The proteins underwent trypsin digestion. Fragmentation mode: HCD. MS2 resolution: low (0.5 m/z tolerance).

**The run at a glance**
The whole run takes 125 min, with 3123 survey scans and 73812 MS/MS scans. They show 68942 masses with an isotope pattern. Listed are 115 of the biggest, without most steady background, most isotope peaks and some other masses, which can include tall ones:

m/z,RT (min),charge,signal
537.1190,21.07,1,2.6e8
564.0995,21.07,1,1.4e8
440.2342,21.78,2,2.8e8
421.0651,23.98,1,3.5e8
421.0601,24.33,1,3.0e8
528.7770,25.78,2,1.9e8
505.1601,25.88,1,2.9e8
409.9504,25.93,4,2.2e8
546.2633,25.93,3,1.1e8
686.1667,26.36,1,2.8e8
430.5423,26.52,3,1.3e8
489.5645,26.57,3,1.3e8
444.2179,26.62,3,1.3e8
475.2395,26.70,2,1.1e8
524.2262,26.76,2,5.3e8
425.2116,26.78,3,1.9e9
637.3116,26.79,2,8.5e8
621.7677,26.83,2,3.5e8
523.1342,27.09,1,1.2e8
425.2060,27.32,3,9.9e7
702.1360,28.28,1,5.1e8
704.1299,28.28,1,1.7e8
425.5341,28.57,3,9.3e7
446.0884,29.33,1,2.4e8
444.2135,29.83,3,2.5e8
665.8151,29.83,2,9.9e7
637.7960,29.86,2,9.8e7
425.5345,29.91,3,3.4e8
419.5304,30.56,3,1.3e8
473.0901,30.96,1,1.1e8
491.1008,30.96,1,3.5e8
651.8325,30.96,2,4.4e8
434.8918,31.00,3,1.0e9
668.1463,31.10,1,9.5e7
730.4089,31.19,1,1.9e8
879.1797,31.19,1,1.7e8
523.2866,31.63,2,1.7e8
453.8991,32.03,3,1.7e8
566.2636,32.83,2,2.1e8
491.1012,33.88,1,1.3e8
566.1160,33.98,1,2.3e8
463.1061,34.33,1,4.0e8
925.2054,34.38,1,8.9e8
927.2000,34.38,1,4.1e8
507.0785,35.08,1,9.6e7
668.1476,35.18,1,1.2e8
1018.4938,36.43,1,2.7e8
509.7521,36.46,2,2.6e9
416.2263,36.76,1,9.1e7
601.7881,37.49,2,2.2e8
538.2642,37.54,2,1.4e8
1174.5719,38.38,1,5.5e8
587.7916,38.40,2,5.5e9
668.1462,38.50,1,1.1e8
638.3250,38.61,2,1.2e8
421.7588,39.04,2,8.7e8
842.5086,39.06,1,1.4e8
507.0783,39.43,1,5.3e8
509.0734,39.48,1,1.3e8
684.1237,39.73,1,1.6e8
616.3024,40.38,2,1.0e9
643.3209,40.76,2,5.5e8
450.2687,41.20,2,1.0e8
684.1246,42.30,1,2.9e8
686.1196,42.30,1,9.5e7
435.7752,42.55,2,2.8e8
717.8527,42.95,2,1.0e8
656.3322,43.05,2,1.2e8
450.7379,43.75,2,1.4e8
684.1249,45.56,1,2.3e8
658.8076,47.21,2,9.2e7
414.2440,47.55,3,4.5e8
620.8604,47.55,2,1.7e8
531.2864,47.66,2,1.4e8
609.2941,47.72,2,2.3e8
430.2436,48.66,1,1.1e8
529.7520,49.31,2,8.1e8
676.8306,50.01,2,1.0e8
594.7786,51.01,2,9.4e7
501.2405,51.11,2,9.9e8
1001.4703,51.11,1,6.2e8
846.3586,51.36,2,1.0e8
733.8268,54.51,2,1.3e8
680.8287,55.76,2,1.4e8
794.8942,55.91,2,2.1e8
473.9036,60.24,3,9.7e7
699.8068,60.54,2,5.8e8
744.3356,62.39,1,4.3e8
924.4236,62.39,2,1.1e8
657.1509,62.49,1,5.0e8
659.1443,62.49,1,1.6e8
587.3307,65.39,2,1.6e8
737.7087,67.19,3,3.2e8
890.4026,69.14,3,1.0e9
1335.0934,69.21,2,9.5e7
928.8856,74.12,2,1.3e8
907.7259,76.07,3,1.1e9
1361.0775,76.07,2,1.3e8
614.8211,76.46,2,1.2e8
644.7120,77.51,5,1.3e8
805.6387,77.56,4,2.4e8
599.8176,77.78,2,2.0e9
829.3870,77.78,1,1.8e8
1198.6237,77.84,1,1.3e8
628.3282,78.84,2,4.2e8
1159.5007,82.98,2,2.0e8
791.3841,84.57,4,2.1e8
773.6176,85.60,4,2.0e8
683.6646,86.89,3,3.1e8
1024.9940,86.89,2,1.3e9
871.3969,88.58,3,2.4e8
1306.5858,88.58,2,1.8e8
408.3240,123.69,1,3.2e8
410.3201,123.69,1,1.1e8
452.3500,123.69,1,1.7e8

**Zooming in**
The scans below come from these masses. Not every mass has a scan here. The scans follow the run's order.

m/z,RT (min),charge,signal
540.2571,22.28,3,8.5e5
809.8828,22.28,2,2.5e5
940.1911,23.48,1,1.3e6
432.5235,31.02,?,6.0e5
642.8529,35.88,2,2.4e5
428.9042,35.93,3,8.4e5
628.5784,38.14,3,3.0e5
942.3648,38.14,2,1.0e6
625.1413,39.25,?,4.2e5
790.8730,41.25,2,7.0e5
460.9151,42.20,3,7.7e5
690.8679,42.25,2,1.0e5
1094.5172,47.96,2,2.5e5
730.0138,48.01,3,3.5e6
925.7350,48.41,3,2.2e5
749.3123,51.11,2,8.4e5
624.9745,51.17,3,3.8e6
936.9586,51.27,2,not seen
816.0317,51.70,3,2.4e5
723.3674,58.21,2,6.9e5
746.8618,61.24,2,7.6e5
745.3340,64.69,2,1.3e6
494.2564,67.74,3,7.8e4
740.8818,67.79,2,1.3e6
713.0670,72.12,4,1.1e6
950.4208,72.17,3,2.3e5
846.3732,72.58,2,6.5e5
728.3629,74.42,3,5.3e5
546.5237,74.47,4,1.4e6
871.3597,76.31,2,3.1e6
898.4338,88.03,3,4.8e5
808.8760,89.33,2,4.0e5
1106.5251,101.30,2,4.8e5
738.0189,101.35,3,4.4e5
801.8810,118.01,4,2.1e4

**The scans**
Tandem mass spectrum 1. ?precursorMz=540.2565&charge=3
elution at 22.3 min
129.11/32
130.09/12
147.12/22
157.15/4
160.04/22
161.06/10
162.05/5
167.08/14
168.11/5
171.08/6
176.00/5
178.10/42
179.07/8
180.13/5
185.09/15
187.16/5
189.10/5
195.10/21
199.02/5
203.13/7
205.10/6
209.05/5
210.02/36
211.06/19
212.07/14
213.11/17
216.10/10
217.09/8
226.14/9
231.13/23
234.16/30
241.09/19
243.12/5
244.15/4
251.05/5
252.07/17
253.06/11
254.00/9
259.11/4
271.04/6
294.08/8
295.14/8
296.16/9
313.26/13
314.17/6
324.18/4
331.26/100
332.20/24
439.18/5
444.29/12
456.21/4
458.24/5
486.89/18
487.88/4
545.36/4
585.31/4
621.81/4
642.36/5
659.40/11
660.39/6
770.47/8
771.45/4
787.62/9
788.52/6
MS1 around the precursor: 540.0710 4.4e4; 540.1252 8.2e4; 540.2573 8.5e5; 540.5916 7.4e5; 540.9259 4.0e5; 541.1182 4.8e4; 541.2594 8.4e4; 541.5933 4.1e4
Ranked matches:
* EETDDNKQNTLPSK	0.99
Fragment assignments: y3 at 331.26, y1-H2O at 129.11, y2 at 234.16, a2 at 231.13, y1 at 147.12, b2-H2O at 241.09, y3-H2O at 313.26, y4 at 444.29, y6 at 659.40, y2-H2O at 216.10, y6 isotope at 660.39, y6-NH3 at 642.36, b2 at 259.11, y5 at 545.36

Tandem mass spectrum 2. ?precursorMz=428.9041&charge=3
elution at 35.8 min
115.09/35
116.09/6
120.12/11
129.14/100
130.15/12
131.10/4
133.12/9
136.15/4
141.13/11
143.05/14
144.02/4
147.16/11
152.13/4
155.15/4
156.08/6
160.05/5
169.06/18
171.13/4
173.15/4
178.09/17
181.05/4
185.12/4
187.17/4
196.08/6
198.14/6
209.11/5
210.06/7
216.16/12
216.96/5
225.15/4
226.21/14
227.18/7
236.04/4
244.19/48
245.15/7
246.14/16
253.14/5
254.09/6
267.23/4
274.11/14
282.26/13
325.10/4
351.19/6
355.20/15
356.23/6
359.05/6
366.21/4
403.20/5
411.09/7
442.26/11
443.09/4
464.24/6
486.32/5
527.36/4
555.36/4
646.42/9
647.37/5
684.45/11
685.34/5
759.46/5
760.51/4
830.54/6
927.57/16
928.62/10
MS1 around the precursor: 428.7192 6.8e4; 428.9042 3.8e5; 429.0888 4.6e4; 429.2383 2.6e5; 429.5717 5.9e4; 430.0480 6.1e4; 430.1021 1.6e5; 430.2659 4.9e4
Ranked matches:
* AASKPALC[Carbamidomethyl]LEPK	0.99
Fragment assignments: y1-H2O at 129.14, y2 at 244.19, a2 at 115.09, y8 at 927.57, y3-H2O at 355.20, b2 at 143.05, y2-H2O at 226.21, y1 at 147.16, y8 isotope at 928.62, y5 at 646.42, y8++ at 464.24, y7 at 830.54, y6 at 759.46, y4 at 486.32, y5 isotope at 647.37, y3++ at 187.17

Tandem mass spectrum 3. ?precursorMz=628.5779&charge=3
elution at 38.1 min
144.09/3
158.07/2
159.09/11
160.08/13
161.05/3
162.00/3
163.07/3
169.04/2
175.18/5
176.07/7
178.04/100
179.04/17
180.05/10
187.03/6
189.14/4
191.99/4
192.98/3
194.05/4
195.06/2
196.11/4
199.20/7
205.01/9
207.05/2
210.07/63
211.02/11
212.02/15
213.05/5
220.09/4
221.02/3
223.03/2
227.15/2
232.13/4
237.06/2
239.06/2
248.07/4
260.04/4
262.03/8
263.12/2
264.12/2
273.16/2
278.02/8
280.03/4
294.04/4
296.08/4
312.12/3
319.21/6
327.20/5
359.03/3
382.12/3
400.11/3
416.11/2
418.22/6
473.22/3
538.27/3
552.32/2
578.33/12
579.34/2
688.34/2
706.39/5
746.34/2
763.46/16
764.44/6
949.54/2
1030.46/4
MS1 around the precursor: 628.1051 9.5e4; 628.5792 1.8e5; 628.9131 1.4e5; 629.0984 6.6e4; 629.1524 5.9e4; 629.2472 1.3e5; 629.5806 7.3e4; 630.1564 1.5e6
Ranked matches:
* SC[Carbamidomethyl]PNDC[Carbamidomethyl]SNWGQC[Carbamidomethyl]VSGR	0.99
Fragment assignments: y4++ at 210.07, y7 at 763.46, y3++ at 160.08, y5 at 578.33, immonium W at 159.09, y4 at 418.22, y3 at 319.21, y7 isotope at 764.44, y1 at 175.18, b3-H2O at 327.20, y6 at 706.39, y2 at 232.13, a2 at 220.09, b2 at 248.07, y8 at 949.54, y7-NH3 at 746.34, y5 isotope at 579.34, y6-H2O at 688.34

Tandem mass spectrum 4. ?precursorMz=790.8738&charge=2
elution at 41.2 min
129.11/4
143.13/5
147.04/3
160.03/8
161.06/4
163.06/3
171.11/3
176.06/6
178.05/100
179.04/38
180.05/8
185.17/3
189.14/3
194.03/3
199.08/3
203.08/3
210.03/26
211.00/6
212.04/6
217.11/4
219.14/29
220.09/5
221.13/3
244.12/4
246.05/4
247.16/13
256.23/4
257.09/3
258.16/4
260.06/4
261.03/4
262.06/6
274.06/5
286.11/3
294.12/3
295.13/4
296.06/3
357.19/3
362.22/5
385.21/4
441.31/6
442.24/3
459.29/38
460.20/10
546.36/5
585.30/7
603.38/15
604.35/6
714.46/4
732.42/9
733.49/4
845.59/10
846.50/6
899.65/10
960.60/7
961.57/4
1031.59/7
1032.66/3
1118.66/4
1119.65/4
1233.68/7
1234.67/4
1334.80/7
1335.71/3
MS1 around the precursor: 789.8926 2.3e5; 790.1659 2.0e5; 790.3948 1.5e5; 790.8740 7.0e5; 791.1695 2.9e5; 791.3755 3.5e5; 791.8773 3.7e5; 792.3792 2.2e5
Ranked matches:
* VFTDSADLEGSPSQK	0.99
Fragment assignments: y4 at 459.29, a2 at 219.14, y6 or b6-H2O at 603.38, b2 at 247.16, y8 at 845.59, y4 isotope at 460.20, y7 at 732.42, y13 at 1334.80, y10 at 1031.59, y12 at 1233.68, y6-H2O at 585.30, y4-H2O at 441.31, y8 isotope at 846.50, y5 at 546.36, y3 at 362.22, y11 at 1118.66, y2-NH3 at 258.16, y12 isotope at 1234.67, y11 isotope at 1119.65, y7 isotope at 733.49, y7-H2O at 714.46, y13 isotope at 1335.71, y1 at 147.04, y10 isotope at 1032.66

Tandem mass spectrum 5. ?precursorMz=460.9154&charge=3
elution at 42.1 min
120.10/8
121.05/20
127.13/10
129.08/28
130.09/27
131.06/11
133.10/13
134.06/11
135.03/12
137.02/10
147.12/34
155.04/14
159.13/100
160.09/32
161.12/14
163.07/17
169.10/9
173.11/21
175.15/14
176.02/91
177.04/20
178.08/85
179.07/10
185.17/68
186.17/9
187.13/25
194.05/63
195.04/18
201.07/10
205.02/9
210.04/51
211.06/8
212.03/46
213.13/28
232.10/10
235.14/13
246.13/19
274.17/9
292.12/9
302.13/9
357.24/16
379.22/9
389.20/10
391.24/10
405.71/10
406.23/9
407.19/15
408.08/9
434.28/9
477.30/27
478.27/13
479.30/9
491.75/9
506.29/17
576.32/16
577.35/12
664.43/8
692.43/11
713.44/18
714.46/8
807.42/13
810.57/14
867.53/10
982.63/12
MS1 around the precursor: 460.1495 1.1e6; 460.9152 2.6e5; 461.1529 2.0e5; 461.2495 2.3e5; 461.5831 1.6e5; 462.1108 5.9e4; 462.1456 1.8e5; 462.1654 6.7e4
Ranked matches:
* VLSVDGPHVAC[Carbamidomethyl]VK	0.99
Fragment assignments: a2 at 185.17, y1 at 147.12, y1-H2O at 129.08, y4 at 477.30, y2 at 246.13, y6 at 713.44, y6++ at 357.24, y5 at 576.32, y7 at 810.57, y9 at 982.63, y3-NH3 at 389.20, y8 at 867.53, y7++ at 405.71, y9++ at 491.75, y3 at 406.23, y8++ at 434.28, y6 isotope at 714.46

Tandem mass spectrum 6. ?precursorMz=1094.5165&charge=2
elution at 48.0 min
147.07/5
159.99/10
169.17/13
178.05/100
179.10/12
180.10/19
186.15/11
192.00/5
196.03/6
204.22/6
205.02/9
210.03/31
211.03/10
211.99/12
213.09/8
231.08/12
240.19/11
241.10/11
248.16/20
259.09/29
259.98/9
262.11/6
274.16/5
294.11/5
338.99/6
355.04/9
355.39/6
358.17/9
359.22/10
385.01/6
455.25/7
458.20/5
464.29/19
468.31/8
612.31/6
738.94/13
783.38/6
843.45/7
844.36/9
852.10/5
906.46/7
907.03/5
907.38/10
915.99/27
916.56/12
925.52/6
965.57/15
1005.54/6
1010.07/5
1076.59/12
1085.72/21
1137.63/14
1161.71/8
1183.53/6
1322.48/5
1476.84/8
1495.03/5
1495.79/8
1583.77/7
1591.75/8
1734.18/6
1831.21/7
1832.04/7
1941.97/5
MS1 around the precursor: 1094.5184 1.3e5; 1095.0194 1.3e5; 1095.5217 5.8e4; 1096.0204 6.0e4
Ranked matches:
* EEVPAADLSDRVPDTESETK	0.99
Fragment assignments: b2 at 259.09, y17++ at 915.99, p-H2O++ at 1085.72, y2 at 248.16, y4 at 464.29, y18++ at 965.57, y13++ or b14-H2O++ at 738.94, a2 or y2-NH3 at 231.08, b2-H2O at 241.10, y3-H2O at 359.22, b3 at 358.17, y13 at 1476.84, y10 at 1161.71, y14 at 1591.75, b4 at 455.25, y8 at 906.46, y9 at 1005.54, b11 at 1183.53, y1 at 147.07

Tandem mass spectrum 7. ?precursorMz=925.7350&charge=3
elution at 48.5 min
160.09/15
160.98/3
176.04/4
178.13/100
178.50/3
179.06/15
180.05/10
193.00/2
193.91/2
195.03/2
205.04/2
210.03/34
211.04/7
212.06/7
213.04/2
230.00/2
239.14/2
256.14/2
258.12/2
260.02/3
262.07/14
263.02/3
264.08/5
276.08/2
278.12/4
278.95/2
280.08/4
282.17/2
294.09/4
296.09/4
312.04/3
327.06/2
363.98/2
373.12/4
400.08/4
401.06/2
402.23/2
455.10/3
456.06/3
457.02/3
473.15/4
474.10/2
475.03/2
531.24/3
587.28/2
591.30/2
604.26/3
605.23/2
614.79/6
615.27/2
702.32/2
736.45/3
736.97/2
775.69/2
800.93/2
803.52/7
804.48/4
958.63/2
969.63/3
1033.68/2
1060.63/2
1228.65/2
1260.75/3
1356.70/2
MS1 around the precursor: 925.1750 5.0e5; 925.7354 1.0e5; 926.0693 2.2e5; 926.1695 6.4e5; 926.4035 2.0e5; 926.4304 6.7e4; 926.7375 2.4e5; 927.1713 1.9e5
Ranked matches:
* VRPANHGAPC[Carbamidomethyl]PALEEEAPC[Carbamidomethyl]DPDNC[Carbamidomethyl]V	0.90
Fragment assignments: b8 at 803.52, b12++ at 614.79, y2 at 278.12, b8 isotope at 804.48, y2-H2O at 260.02, y5 at 604.26, y23++ at 1260.75, b2 at 256.14, y6-NH3 at 702.32, y5-NH3 at 587.28, b2-NH3 at 239.14, b10 at 1060.63, b12 at 1228.65, b8++ at 402.23

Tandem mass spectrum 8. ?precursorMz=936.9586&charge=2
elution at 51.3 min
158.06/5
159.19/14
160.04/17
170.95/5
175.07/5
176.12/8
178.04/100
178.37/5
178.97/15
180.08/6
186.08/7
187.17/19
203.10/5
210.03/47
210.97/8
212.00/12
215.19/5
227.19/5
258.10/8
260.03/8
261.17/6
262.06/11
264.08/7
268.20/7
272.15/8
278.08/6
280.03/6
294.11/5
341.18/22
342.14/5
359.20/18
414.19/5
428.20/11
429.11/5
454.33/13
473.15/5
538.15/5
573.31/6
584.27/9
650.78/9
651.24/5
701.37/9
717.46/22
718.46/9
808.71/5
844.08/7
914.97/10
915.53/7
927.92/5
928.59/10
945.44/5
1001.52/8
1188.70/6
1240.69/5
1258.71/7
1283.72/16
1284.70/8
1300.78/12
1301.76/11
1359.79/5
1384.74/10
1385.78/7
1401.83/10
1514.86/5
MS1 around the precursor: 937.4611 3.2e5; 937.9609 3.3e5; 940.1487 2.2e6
Ranked matches:
* SVATITPEELDC[Carbamidomethyl]ERPR	0.99
Fragment assignments: b4-H2O at 341.18, y5 at 717.46, b2 at 187.17, b4 at 359.20, y10-NH3 at 1283.72, a2 at 159.19, b5-H2O at 454.33, y10 at 1300.78, y10 isotope at 1301.76, y3 at 428.20, y11-NH3 at 1384.74, y11 at 1401.83, y5 isotope at 718.46, y10++ at 650.78, y11++ at 701.37, y2 at 272.15, y10-NH3 isotope at 1284.70, b3 at 258.10, y11-NH3 isotope at 1385.78, y14++ at 844.08, b6 at 573.31, y1-NH3 at 158.06, y7 at 945.44, y13++ at 808.71, y12 at 1514.86, y1 at 175.07

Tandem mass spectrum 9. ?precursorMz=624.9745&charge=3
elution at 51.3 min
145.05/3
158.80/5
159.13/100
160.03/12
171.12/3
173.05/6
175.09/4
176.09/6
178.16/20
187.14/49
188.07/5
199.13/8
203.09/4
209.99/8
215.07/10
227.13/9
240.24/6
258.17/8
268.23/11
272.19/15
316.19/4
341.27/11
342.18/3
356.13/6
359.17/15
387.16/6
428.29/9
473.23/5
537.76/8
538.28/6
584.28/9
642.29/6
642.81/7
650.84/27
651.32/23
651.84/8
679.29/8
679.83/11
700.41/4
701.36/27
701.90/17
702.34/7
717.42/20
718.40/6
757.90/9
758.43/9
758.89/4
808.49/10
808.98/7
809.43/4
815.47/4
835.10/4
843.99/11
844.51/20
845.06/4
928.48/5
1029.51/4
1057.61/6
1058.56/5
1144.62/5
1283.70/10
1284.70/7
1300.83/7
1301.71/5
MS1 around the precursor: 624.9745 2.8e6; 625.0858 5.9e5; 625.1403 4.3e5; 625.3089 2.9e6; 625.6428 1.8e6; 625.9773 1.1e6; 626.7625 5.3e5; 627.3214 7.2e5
The same neutral mass as scan 8, in a different charge state and at about the same time. Recurring here: scan 8's y1, y2, y3, y5, y10++, y11++, y13++ and y14++.
Ranked matches:
* SVATITPEELDC[Carbamidomethyl]ERPR	0.99
Fragment assignments: a2 at 159.13, b2 at 187.14, y10++ at 650.84, y11++ at 701.36, y5 at 717.42, b4 at 359.17, y2 at 272.19, b4-H2O at 341.27, y14++ at 843.99, y13++ at 808.49, y12++ at 757.90, y3 at 428.29, b3 at 258.17, y8++ at 537.76, y5 isotope at 718.40, b3-H2O at 240.24, y7++ at 473.23, y1 at 175.09, y14-H2O++ at 835.10, y5-NH3 at 700.41

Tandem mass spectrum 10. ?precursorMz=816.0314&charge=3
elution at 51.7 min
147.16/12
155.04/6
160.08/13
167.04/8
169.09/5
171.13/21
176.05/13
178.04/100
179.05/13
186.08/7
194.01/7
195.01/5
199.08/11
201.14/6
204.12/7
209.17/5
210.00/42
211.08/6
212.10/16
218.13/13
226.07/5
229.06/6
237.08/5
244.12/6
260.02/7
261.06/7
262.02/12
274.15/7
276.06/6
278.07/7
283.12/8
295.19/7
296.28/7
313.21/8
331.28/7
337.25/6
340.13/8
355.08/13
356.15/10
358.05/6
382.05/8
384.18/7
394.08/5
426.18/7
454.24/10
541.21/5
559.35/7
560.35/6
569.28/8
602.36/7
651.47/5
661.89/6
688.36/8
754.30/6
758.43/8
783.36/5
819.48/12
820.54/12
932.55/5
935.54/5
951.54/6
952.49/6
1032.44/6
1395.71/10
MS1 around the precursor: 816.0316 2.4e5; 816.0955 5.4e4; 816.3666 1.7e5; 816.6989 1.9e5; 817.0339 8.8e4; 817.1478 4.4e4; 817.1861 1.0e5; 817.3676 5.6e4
Ranked matches:
* TPNAVDGC[Carbamidomethyl]HVSC[Carbamidomethyl]SELMENNIAK	0.99
Fragment assignments: a2 at 171.13, y2 at 218.13, y7 at 819.48, y1 at 147.16, b2 at 199.08, y12 at 1395.71, b3 at 313.21, y6 at 688.36, y3 at 331.28, b4 at 384.18, y5 at 559.35, b3-H2O at 295.19, y2-NH3 at 201.14, b9 at 952.49, y8 at 932.55

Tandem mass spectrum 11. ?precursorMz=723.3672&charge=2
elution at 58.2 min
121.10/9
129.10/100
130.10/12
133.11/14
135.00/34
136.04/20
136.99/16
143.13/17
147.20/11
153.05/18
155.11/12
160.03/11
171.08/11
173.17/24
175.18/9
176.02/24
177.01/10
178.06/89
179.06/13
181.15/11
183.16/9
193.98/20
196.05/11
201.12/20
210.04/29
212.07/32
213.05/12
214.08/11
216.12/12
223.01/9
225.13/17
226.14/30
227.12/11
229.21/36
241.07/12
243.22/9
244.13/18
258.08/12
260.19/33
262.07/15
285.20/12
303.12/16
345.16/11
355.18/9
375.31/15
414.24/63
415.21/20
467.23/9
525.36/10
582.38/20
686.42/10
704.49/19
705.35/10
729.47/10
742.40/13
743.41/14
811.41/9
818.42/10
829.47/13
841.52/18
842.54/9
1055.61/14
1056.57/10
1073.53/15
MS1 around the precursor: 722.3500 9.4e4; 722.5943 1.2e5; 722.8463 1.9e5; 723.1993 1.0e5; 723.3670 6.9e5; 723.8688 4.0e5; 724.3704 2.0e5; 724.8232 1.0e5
Ranked matches:
* LSQEFHSLEDKL	0.80
Fragment assignments: y2 at 260.19, a2 at 173.17, b2 at 201.12, y6 at 704.49, y7 at 841.52, y3 at 375.31, b7 at 829.47, b6 at 742.40, y6 isotope at 705.35, y6-H2O at 686.42, y2-NH3 at 243.22, y7 isotope at 842.54, b7-H2O at 811.41, b2-H2O at 183.16

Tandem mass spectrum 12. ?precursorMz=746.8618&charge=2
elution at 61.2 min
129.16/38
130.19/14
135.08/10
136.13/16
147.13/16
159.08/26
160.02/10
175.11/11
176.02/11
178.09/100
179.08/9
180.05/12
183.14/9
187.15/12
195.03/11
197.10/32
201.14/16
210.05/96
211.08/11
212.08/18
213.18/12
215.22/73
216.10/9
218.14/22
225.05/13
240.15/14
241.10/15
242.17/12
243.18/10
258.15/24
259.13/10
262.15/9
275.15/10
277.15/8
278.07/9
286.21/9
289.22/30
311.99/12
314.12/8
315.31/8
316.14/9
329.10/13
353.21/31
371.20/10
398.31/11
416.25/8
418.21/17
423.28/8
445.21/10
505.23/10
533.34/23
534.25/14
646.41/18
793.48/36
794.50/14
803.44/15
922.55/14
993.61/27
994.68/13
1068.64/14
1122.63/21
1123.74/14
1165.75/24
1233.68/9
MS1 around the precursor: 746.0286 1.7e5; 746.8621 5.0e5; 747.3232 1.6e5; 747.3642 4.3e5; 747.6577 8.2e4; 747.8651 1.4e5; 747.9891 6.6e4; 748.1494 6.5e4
Ranked matches:
* EIQEAEFLDEAAK	0.99
Fragment assignments: a2 at 215.22, y1-H2O at 129.16, y7 at 793.48, b3-H2O at 353.21, y3 at 289.22, y9 at 993.61, y5 at 533.34, y2 at 218.14, y10 at 1122.63, y6 at 646.41, y4 at 418.21, y2-NH3 at 201.14, y1 at 147.13, y7 isotope at 794.50, y10 isotope at 1123.74, y8 at 922.55, y9 isotope at 994.68, b2 at 243.18, b3 at 371.20

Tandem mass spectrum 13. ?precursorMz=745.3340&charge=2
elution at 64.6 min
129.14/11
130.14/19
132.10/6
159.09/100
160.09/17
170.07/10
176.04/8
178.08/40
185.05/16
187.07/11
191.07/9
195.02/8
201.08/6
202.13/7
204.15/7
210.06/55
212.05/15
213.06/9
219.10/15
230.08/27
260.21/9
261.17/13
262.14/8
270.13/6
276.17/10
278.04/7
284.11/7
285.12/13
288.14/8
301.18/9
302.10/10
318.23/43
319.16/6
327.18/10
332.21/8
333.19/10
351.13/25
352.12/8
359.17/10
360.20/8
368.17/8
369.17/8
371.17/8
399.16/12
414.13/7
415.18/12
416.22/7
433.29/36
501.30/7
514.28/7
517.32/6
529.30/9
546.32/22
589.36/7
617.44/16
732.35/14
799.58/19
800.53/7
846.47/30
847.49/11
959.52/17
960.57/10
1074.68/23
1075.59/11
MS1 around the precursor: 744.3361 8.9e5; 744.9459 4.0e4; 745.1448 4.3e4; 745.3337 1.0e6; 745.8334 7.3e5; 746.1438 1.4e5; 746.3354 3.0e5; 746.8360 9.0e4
Ranked matches:
* DNWDLNDALDGGGK	0.99
Fragment assignments: immonium W at 159.09, y4 at 318.23, y5 at 433.29, y9 at 846.47, b2 at 230.08, y11 at 1074.68, y6 at 546.32, y1-NH3 at 130.14, y10 at 959.52, y7 at 617.44, b2-H2O at 212.05, y8 at 732.35, y3 at 261.17, b3-NH3 at 399.16, y11 isotope at 1075.59, y9 isotope at 847.49, y1-H2O at 129.14, y10 isotope at 960.57, y4-NH3 at 301.18, a2 at 202.13, b4-NH3 at 514.28, y2 at 204.15

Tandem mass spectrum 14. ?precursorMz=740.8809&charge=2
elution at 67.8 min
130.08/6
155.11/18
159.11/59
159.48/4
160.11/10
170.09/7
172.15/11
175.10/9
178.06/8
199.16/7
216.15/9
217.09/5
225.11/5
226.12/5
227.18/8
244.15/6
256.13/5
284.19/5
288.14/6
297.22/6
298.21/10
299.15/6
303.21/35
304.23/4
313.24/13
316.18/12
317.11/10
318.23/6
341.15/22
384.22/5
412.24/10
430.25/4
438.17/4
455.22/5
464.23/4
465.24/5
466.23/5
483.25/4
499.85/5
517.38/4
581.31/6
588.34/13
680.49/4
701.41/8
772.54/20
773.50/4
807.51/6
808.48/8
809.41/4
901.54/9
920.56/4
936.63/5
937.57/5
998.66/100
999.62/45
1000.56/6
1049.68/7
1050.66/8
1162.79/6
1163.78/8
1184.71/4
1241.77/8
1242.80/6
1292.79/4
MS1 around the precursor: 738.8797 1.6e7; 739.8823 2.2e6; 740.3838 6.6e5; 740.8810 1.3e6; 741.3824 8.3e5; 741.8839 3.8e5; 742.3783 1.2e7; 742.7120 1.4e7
Ranked matches:
* AAPGWPEALAVDGAR	0.99
Fragment assignments: y10 at 998.66, immonium W at 159.11, y10 isotope at 999.62, y3 at 303.21, y8 at 772.54, y6 at 588.34, y1 at 175.10, y9 at 901.54, y12 at 1241.77, y7 at 701.41, b4 at 297.22, y12 isotope at 1242.80, a5 at 455.22, a10 at 936.63, b5-H2O at 465.24, y10++ at 499.85, b5 at 483.25, y5 at 517.38, y8 isotope at 773.50, y11 at 1184.71

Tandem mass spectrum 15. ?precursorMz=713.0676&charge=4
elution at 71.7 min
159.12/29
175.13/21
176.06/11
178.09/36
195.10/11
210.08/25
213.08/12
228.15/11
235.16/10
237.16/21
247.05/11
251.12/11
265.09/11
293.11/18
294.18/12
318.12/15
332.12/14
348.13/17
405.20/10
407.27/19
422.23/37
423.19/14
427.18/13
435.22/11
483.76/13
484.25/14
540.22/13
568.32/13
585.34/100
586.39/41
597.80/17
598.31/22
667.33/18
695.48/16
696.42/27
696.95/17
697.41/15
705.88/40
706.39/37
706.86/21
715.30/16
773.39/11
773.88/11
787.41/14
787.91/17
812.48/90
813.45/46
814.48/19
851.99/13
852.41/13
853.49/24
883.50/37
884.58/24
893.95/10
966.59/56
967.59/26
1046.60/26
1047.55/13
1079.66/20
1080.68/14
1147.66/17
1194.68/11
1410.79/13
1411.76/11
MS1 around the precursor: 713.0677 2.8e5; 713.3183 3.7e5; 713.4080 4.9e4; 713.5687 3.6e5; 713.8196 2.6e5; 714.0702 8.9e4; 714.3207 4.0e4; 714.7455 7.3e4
Ranked matches:
* KGNDDHWIIDTDYETYAVQYSC[Carbamidomethyl]R	0.99
Fragment assignments: y4 at 585.34, y6 at 812.48, b8 at 966.59, y6 isotope at 813.45, y4 isotope at 586.39, b12++ at 705.88, y7 at 883.50, y3 at 422.23, immonium W at 159.12, y5-NH3 at 696.42, b8 isotope at 967.59, y8 at 1046.60, b7 at 853.49, y7 isotope at 884.58, y1 at 175.13, b9 at 1079.66, b6 at 667.33, b10++ at 597.80, b12-H2O++ at 696.95, y9 at 1147.66, y3 isotope at 423.19, b9 isotope at 1080.68, b13++ at 787.41, y8 isotope at 1047.55, b14++ at 851.99, b8++ at 483.76, b12 at 1410.79, y4-NH3 or b14+++ at 568.32, b10 at 1194.68, b12 isotope at 1411.76, y3-NH3 at 405.20

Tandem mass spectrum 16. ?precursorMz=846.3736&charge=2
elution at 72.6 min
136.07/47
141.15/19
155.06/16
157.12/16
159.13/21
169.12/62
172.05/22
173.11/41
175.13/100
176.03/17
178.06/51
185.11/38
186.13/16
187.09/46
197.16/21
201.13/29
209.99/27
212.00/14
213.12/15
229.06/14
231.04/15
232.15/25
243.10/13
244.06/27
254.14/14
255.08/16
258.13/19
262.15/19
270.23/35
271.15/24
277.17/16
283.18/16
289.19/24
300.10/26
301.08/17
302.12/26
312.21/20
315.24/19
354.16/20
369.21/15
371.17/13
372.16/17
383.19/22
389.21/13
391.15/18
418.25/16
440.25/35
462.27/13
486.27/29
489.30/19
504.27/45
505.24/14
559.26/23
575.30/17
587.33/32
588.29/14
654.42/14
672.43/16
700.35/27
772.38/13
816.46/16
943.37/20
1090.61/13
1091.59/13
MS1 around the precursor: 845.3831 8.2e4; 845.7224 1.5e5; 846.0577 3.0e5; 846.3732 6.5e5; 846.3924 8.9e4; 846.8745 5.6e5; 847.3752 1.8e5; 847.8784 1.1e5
Ranked matches:
* ADDSDPVGGEFLAEGGGV	0.99
Fragment assignments: y2 at 175.13, b2-H2O at 169.12, b2 at 187.09, b5 at 504.27, b5-H2O at 486.27, b7 at 700.35, b3 at 302.12, y3 at 232.15, y4 at 289.19, a2 at 159.13, b10 at 943.37, y6 at 489.30, y2-H2O at 157.12, y5 at 418.25, b5 isotope at 505.24, b4-H2O at 371.17, b4 at 389.21, y12 at 1091.59

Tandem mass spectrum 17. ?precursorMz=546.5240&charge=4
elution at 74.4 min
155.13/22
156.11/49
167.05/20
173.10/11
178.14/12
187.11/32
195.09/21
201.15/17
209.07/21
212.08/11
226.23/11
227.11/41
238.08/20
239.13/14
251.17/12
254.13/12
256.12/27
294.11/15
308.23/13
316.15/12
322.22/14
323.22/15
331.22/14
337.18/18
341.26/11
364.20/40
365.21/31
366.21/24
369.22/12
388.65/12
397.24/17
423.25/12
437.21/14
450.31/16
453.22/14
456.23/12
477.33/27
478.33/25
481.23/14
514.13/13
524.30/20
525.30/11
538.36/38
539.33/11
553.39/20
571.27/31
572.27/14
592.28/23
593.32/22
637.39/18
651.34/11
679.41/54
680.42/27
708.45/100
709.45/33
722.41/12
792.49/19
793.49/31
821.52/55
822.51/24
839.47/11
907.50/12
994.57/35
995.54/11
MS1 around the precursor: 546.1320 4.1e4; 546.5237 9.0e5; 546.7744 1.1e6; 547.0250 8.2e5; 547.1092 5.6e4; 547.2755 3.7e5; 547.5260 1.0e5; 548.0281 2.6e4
Ranked matches:
* AVGHLDDLPGTLSDLSDLHAH	0.99
Fragment assignments: b7 at 708.45, b8 at 821.52, y6 at 679.41, y1 at 156.11, y2 at 227.11, y3 at 364.20, y9 at 994.57, b7 isotope at 709.45, a8 at 793.49, y6 isotope at 680.42, y4 at 477.33, b8 isotope at 822.51, y5 at 592.28, y7 at 792.49, a5 at 450.31, y8 at 907.50, y9 isotope at 995.54

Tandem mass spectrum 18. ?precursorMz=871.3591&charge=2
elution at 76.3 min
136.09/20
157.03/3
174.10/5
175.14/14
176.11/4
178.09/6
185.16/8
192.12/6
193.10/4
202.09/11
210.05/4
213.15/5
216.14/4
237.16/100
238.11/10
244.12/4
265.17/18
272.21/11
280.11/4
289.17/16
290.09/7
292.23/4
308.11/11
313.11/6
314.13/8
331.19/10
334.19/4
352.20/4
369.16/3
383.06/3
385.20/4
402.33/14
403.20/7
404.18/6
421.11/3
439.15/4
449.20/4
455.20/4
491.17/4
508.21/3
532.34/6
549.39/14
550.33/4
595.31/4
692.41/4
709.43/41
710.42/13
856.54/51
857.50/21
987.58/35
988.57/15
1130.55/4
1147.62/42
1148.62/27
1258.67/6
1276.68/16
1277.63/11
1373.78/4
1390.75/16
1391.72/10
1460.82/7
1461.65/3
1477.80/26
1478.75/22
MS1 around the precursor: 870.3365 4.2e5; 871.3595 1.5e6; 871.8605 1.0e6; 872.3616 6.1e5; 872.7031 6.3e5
Ranked matches:
* TYSNEC[Carbamidomethyl]MFC[Carbamidomethyl]FLNR	0.99
Fragment assignments: a2 at 237.16, y6 at 856.54, y8 at 1147.62, y5 at 709.43, y7 at 987.58, y8 isotope at 1148.62, y11 at 1477.80, y11 isotope at 1478.75, y6 isotope at 857.50, immonium Y at 136.09, b2 at 265.17, y9 at 1276.68, y10 at 1390.75, y2 at 289.17, y7 isotope at 988.57, y3 at 402.33, y1 at 175.14, y4 at 549.39, y5 isotope at 710.42, y9 isotope at 1277.63, y2-NH3 at 272.21, y10 isotope at 1391.72, y4-NH3 at 532.34, y9-H2O at 1258.67, y5-NH3 at 692.41, y4 isotope at 550.33, b3 at 352.20, y8-NH3 at 1130.55, b4-NH3 at 449.20, b3-H2O at 334.19, y10-NH3 at 1373.78, b5 at 595.31

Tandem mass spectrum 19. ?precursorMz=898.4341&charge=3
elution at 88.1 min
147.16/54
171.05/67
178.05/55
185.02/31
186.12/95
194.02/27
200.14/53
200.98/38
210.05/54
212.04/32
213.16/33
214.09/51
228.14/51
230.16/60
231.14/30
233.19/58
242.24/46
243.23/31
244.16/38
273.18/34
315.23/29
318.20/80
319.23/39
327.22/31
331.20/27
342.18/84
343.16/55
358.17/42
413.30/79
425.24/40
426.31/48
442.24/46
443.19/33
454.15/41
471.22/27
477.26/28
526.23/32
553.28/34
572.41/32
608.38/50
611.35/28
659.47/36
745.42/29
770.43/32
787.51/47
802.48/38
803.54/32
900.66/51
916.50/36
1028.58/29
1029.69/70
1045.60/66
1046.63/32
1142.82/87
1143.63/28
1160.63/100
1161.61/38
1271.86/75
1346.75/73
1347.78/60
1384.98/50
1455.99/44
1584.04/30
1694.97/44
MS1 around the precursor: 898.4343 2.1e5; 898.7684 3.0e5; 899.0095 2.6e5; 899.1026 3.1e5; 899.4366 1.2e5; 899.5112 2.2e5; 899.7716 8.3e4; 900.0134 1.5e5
Ranked matches:
* GLFLQDNIVAEFSVDENGHMSATAK	0.99
Fragment assignments: y11 at 1160.63, b3 at 318.20, y13 at 1346.75, b2 at 171.05, y10 at 1045.60, y1 at 147.16, y2-H2O at 200.14, y6 at 608.38, y11 isotope at 1161.61, y8 at 802.48, y9 at 916.50, y10 isotope at 1046.63, y7 at 745.42, y10-NH3 at 1028.58, y5 at 477.26

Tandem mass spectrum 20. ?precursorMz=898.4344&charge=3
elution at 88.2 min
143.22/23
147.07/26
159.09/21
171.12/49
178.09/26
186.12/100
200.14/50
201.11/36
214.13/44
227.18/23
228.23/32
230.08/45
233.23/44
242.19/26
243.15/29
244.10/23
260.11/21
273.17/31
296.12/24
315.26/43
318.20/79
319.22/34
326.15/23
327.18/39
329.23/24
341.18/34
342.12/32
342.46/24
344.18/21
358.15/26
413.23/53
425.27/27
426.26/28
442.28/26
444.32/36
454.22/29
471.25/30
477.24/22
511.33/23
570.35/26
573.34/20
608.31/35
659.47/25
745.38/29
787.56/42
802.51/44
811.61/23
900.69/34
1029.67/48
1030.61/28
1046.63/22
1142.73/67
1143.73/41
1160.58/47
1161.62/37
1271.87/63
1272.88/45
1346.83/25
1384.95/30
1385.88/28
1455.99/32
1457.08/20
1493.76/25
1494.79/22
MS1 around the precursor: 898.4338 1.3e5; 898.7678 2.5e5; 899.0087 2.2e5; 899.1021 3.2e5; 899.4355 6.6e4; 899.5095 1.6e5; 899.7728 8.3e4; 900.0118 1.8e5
The same precursor as scan 19 and at about the same time. The peaks in common include that scan's b2, b3, y1, y5, y6, y7, y8 and y11.
Ranked matches:
* GLFLQDNIVAEFSVDENGHMSATAK	0.99
Fragment assignments: b3 at 318.20, b4-H2O at 413.23, y2-H2O at 200.14, b2 at 171.12, y11 at 1160.58, y8 at 802.51, y11 isotope at 1161.62, y6 at 608.31, y3 at 319.22, y7 at 745.38, y1 at 147.07, y14 at 1493.76, a2 at 143.22, y5 at 477.24, y14 isotope at 1494.79

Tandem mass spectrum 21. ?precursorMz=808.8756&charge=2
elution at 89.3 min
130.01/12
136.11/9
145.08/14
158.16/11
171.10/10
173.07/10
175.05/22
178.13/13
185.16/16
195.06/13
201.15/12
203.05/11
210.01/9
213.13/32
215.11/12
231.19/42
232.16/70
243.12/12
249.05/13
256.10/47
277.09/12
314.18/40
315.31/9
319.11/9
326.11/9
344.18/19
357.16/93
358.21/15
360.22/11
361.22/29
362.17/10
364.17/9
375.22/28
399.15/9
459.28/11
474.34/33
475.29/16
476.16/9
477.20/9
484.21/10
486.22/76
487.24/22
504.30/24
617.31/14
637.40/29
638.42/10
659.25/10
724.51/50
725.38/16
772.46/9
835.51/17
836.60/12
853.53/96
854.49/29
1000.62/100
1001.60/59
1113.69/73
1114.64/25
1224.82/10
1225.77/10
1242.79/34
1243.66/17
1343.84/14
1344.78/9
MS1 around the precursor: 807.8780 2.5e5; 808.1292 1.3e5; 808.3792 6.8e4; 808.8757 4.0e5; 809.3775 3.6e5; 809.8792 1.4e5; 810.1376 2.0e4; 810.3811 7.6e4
Ranked matches:
* [Carbamyl]-TETELFESYIEGR	0.90
Fragment assignments: y8 at 1000.62, y7 at 853.53, b3-H2O at 357.16, b4-H2O at 486.22, y9 at 1113.69, y2 at 232.16, y8 isotope at 1001.60, y6 at 724.51, b2-H2O at 256.10, y10 at 1242.79, y4 at 474.34, y5 at 637.40, y3 at 361.22, y7 isotope at 854.49, b3 at 375.22, y9 isotope at 1114.64, b4 at 504.30, b4-H2O isotope at 487.24, y10 isotope at 1243.66, y7-H2O at 835.51, y6 isotope at 725.38, b3-H2O isotope at 358.21, b5 at 617.31, b1 at 145.08, y11 at 1343.84, y1-NH3 at 158.16, y3 isotope at 362.17, y5 isotope at 638.42, immonium Y at 136.11, y11 isotope at 1344.78

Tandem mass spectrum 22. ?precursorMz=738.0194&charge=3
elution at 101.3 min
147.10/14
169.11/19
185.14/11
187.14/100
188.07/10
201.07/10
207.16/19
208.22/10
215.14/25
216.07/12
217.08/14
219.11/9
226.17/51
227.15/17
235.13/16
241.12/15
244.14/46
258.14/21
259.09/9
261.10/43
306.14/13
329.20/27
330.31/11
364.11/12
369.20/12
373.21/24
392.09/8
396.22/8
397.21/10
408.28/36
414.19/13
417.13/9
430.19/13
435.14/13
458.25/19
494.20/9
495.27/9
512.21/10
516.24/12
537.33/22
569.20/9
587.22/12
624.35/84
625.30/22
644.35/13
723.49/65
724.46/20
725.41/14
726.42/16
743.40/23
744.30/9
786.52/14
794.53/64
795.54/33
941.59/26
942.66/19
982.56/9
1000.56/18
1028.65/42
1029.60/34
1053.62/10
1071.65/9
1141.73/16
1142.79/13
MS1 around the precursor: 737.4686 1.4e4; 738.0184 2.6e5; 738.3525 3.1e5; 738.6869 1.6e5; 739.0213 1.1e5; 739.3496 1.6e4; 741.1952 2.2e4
Ranked matches:
* DVNEEGVQEALSFAVSEFNK	0.99
Fragment assignments: a2 at 187.14, y5 at 624.35, y6 at 723.49, y7 at 794.53, y2-NH3 at 244.14, y2 at 261.10, y9 at 1028.65, y3 at 408.28, y9 isotope at 1029.60, y7 isotope at 795.54, b3 at 329.20, y8 at 941.59, b2 at 215.14, b7 at 743.40, y4 at 537.33, y5 isotope at 625.30, y6 isotope at 724.46, b4 at 458.25, b9 at 1000.56, y10 at 1141.73, y13-H2O++ or b7-NH3 at 726.42, y1 at 147.10, y10 isotope at 1142.79, b6 at 644.35, b5 at 587.22, b7 isotope at 744.30, b10 at 1071.65, b9-H2O at 982.56

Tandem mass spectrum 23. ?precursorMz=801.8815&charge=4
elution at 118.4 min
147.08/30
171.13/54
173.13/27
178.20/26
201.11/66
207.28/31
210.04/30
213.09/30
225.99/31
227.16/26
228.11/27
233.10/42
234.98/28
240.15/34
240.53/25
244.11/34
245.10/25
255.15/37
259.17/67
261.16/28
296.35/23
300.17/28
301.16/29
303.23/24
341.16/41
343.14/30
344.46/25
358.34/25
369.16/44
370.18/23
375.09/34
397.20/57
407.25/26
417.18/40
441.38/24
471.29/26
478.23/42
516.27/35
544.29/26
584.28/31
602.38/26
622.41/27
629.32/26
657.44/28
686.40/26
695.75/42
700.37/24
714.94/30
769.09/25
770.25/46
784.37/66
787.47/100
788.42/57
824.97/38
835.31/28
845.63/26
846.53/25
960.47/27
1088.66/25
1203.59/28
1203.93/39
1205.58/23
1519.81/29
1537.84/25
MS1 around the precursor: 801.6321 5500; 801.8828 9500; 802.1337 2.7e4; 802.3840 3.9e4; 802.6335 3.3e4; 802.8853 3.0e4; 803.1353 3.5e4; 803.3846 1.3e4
Ranked matches: unidentified

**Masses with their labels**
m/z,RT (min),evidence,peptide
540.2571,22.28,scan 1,EETDDNKQNTLPSK
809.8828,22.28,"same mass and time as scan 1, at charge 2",EETDDNKQNTLPSK
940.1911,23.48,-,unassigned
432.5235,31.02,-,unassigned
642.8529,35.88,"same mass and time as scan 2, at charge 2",AASKPALC[Carbamidomethyl]LEPK
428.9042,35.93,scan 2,AASKPALC[Carbamidomethyl]LEPK
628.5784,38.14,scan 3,SC[Carbamidomethyl]PNDC[Carbamidomethyl]SNWGQC[Carbamidomethyl]VSGR
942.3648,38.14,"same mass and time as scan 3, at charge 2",SC[Carbamidomethyl]PNDC[Carbamidomethyl]SNWGQC[Carbamidomethyl]VSGR
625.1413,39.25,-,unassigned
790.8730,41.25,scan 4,VFTDSADLEGSPSQK
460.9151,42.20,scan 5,VLSVDGPHVAC[Carbamidomethyl]VK
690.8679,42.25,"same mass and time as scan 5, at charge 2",VLSVDGPHVAC[Carbamidomethyl]VK
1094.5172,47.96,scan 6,EEVPAADLSDRVPDTESETK
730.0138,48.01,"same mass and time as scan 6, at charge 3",EEVPAADLSDRVPDTESETK
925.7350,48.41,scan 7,VRPANHGAPC[Carbamidomethyl]PALEEEAPC[Carbamidomethyl]DPDNC[Carbamidomethyl]V
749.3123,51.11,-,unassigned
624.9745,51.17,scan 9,SVATITPEELDC[Carbamidomethyl]ERPR
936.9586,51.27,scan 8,SVATITPEELDC[Carbamidomethyl]ERPR
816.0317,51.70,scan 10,TPNAVDGC[Carbamidomethyl]HVSC[Carbamidomethyl]SELMENNIAK
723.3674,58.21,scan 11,LSQEFHSLEDKL (uncertain)
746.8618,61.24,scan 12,EIQEAEFLDEAAK
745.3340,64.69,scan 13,DNWDLNDALDGGGK
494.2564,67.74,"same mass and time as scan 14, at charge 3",AAPGWPEALAVDGAR
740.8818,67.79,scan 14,AAPGWPEALAVDGAR
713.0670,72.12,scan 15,KGNDDHWIIDTDYETYAVQYSC[Carbamidomethyl]R
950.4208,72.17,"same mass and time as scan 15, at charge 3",KGNDDHWIIDTDYETYAVQYSC[Carbamidomethyl]R
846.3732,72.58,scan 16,ADDSDPVGGEFLAEGGGV
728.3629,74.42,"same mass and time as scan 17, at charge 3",AVGHLDDLPGTLSDLSDLHAH
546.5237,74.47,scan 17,AVGHLDDLPGTLSDLSDLHAH
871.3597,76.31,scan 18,TYSNEC[Carbamidomethyl]MFC[Carbamidomethyl]FLNR
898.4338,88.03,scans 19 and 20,GLFLQDNIVAEFSVDENGHMSATAK
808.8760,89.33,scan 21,[Carbamyl]-TETELFESYIEGR
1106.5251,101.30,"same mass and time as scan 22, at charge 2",DVNEEGVQEALSFAVSEFNK
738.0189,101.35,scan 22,DVNEEGVQEALSFAVSEFNK
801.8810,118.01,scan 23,unassigned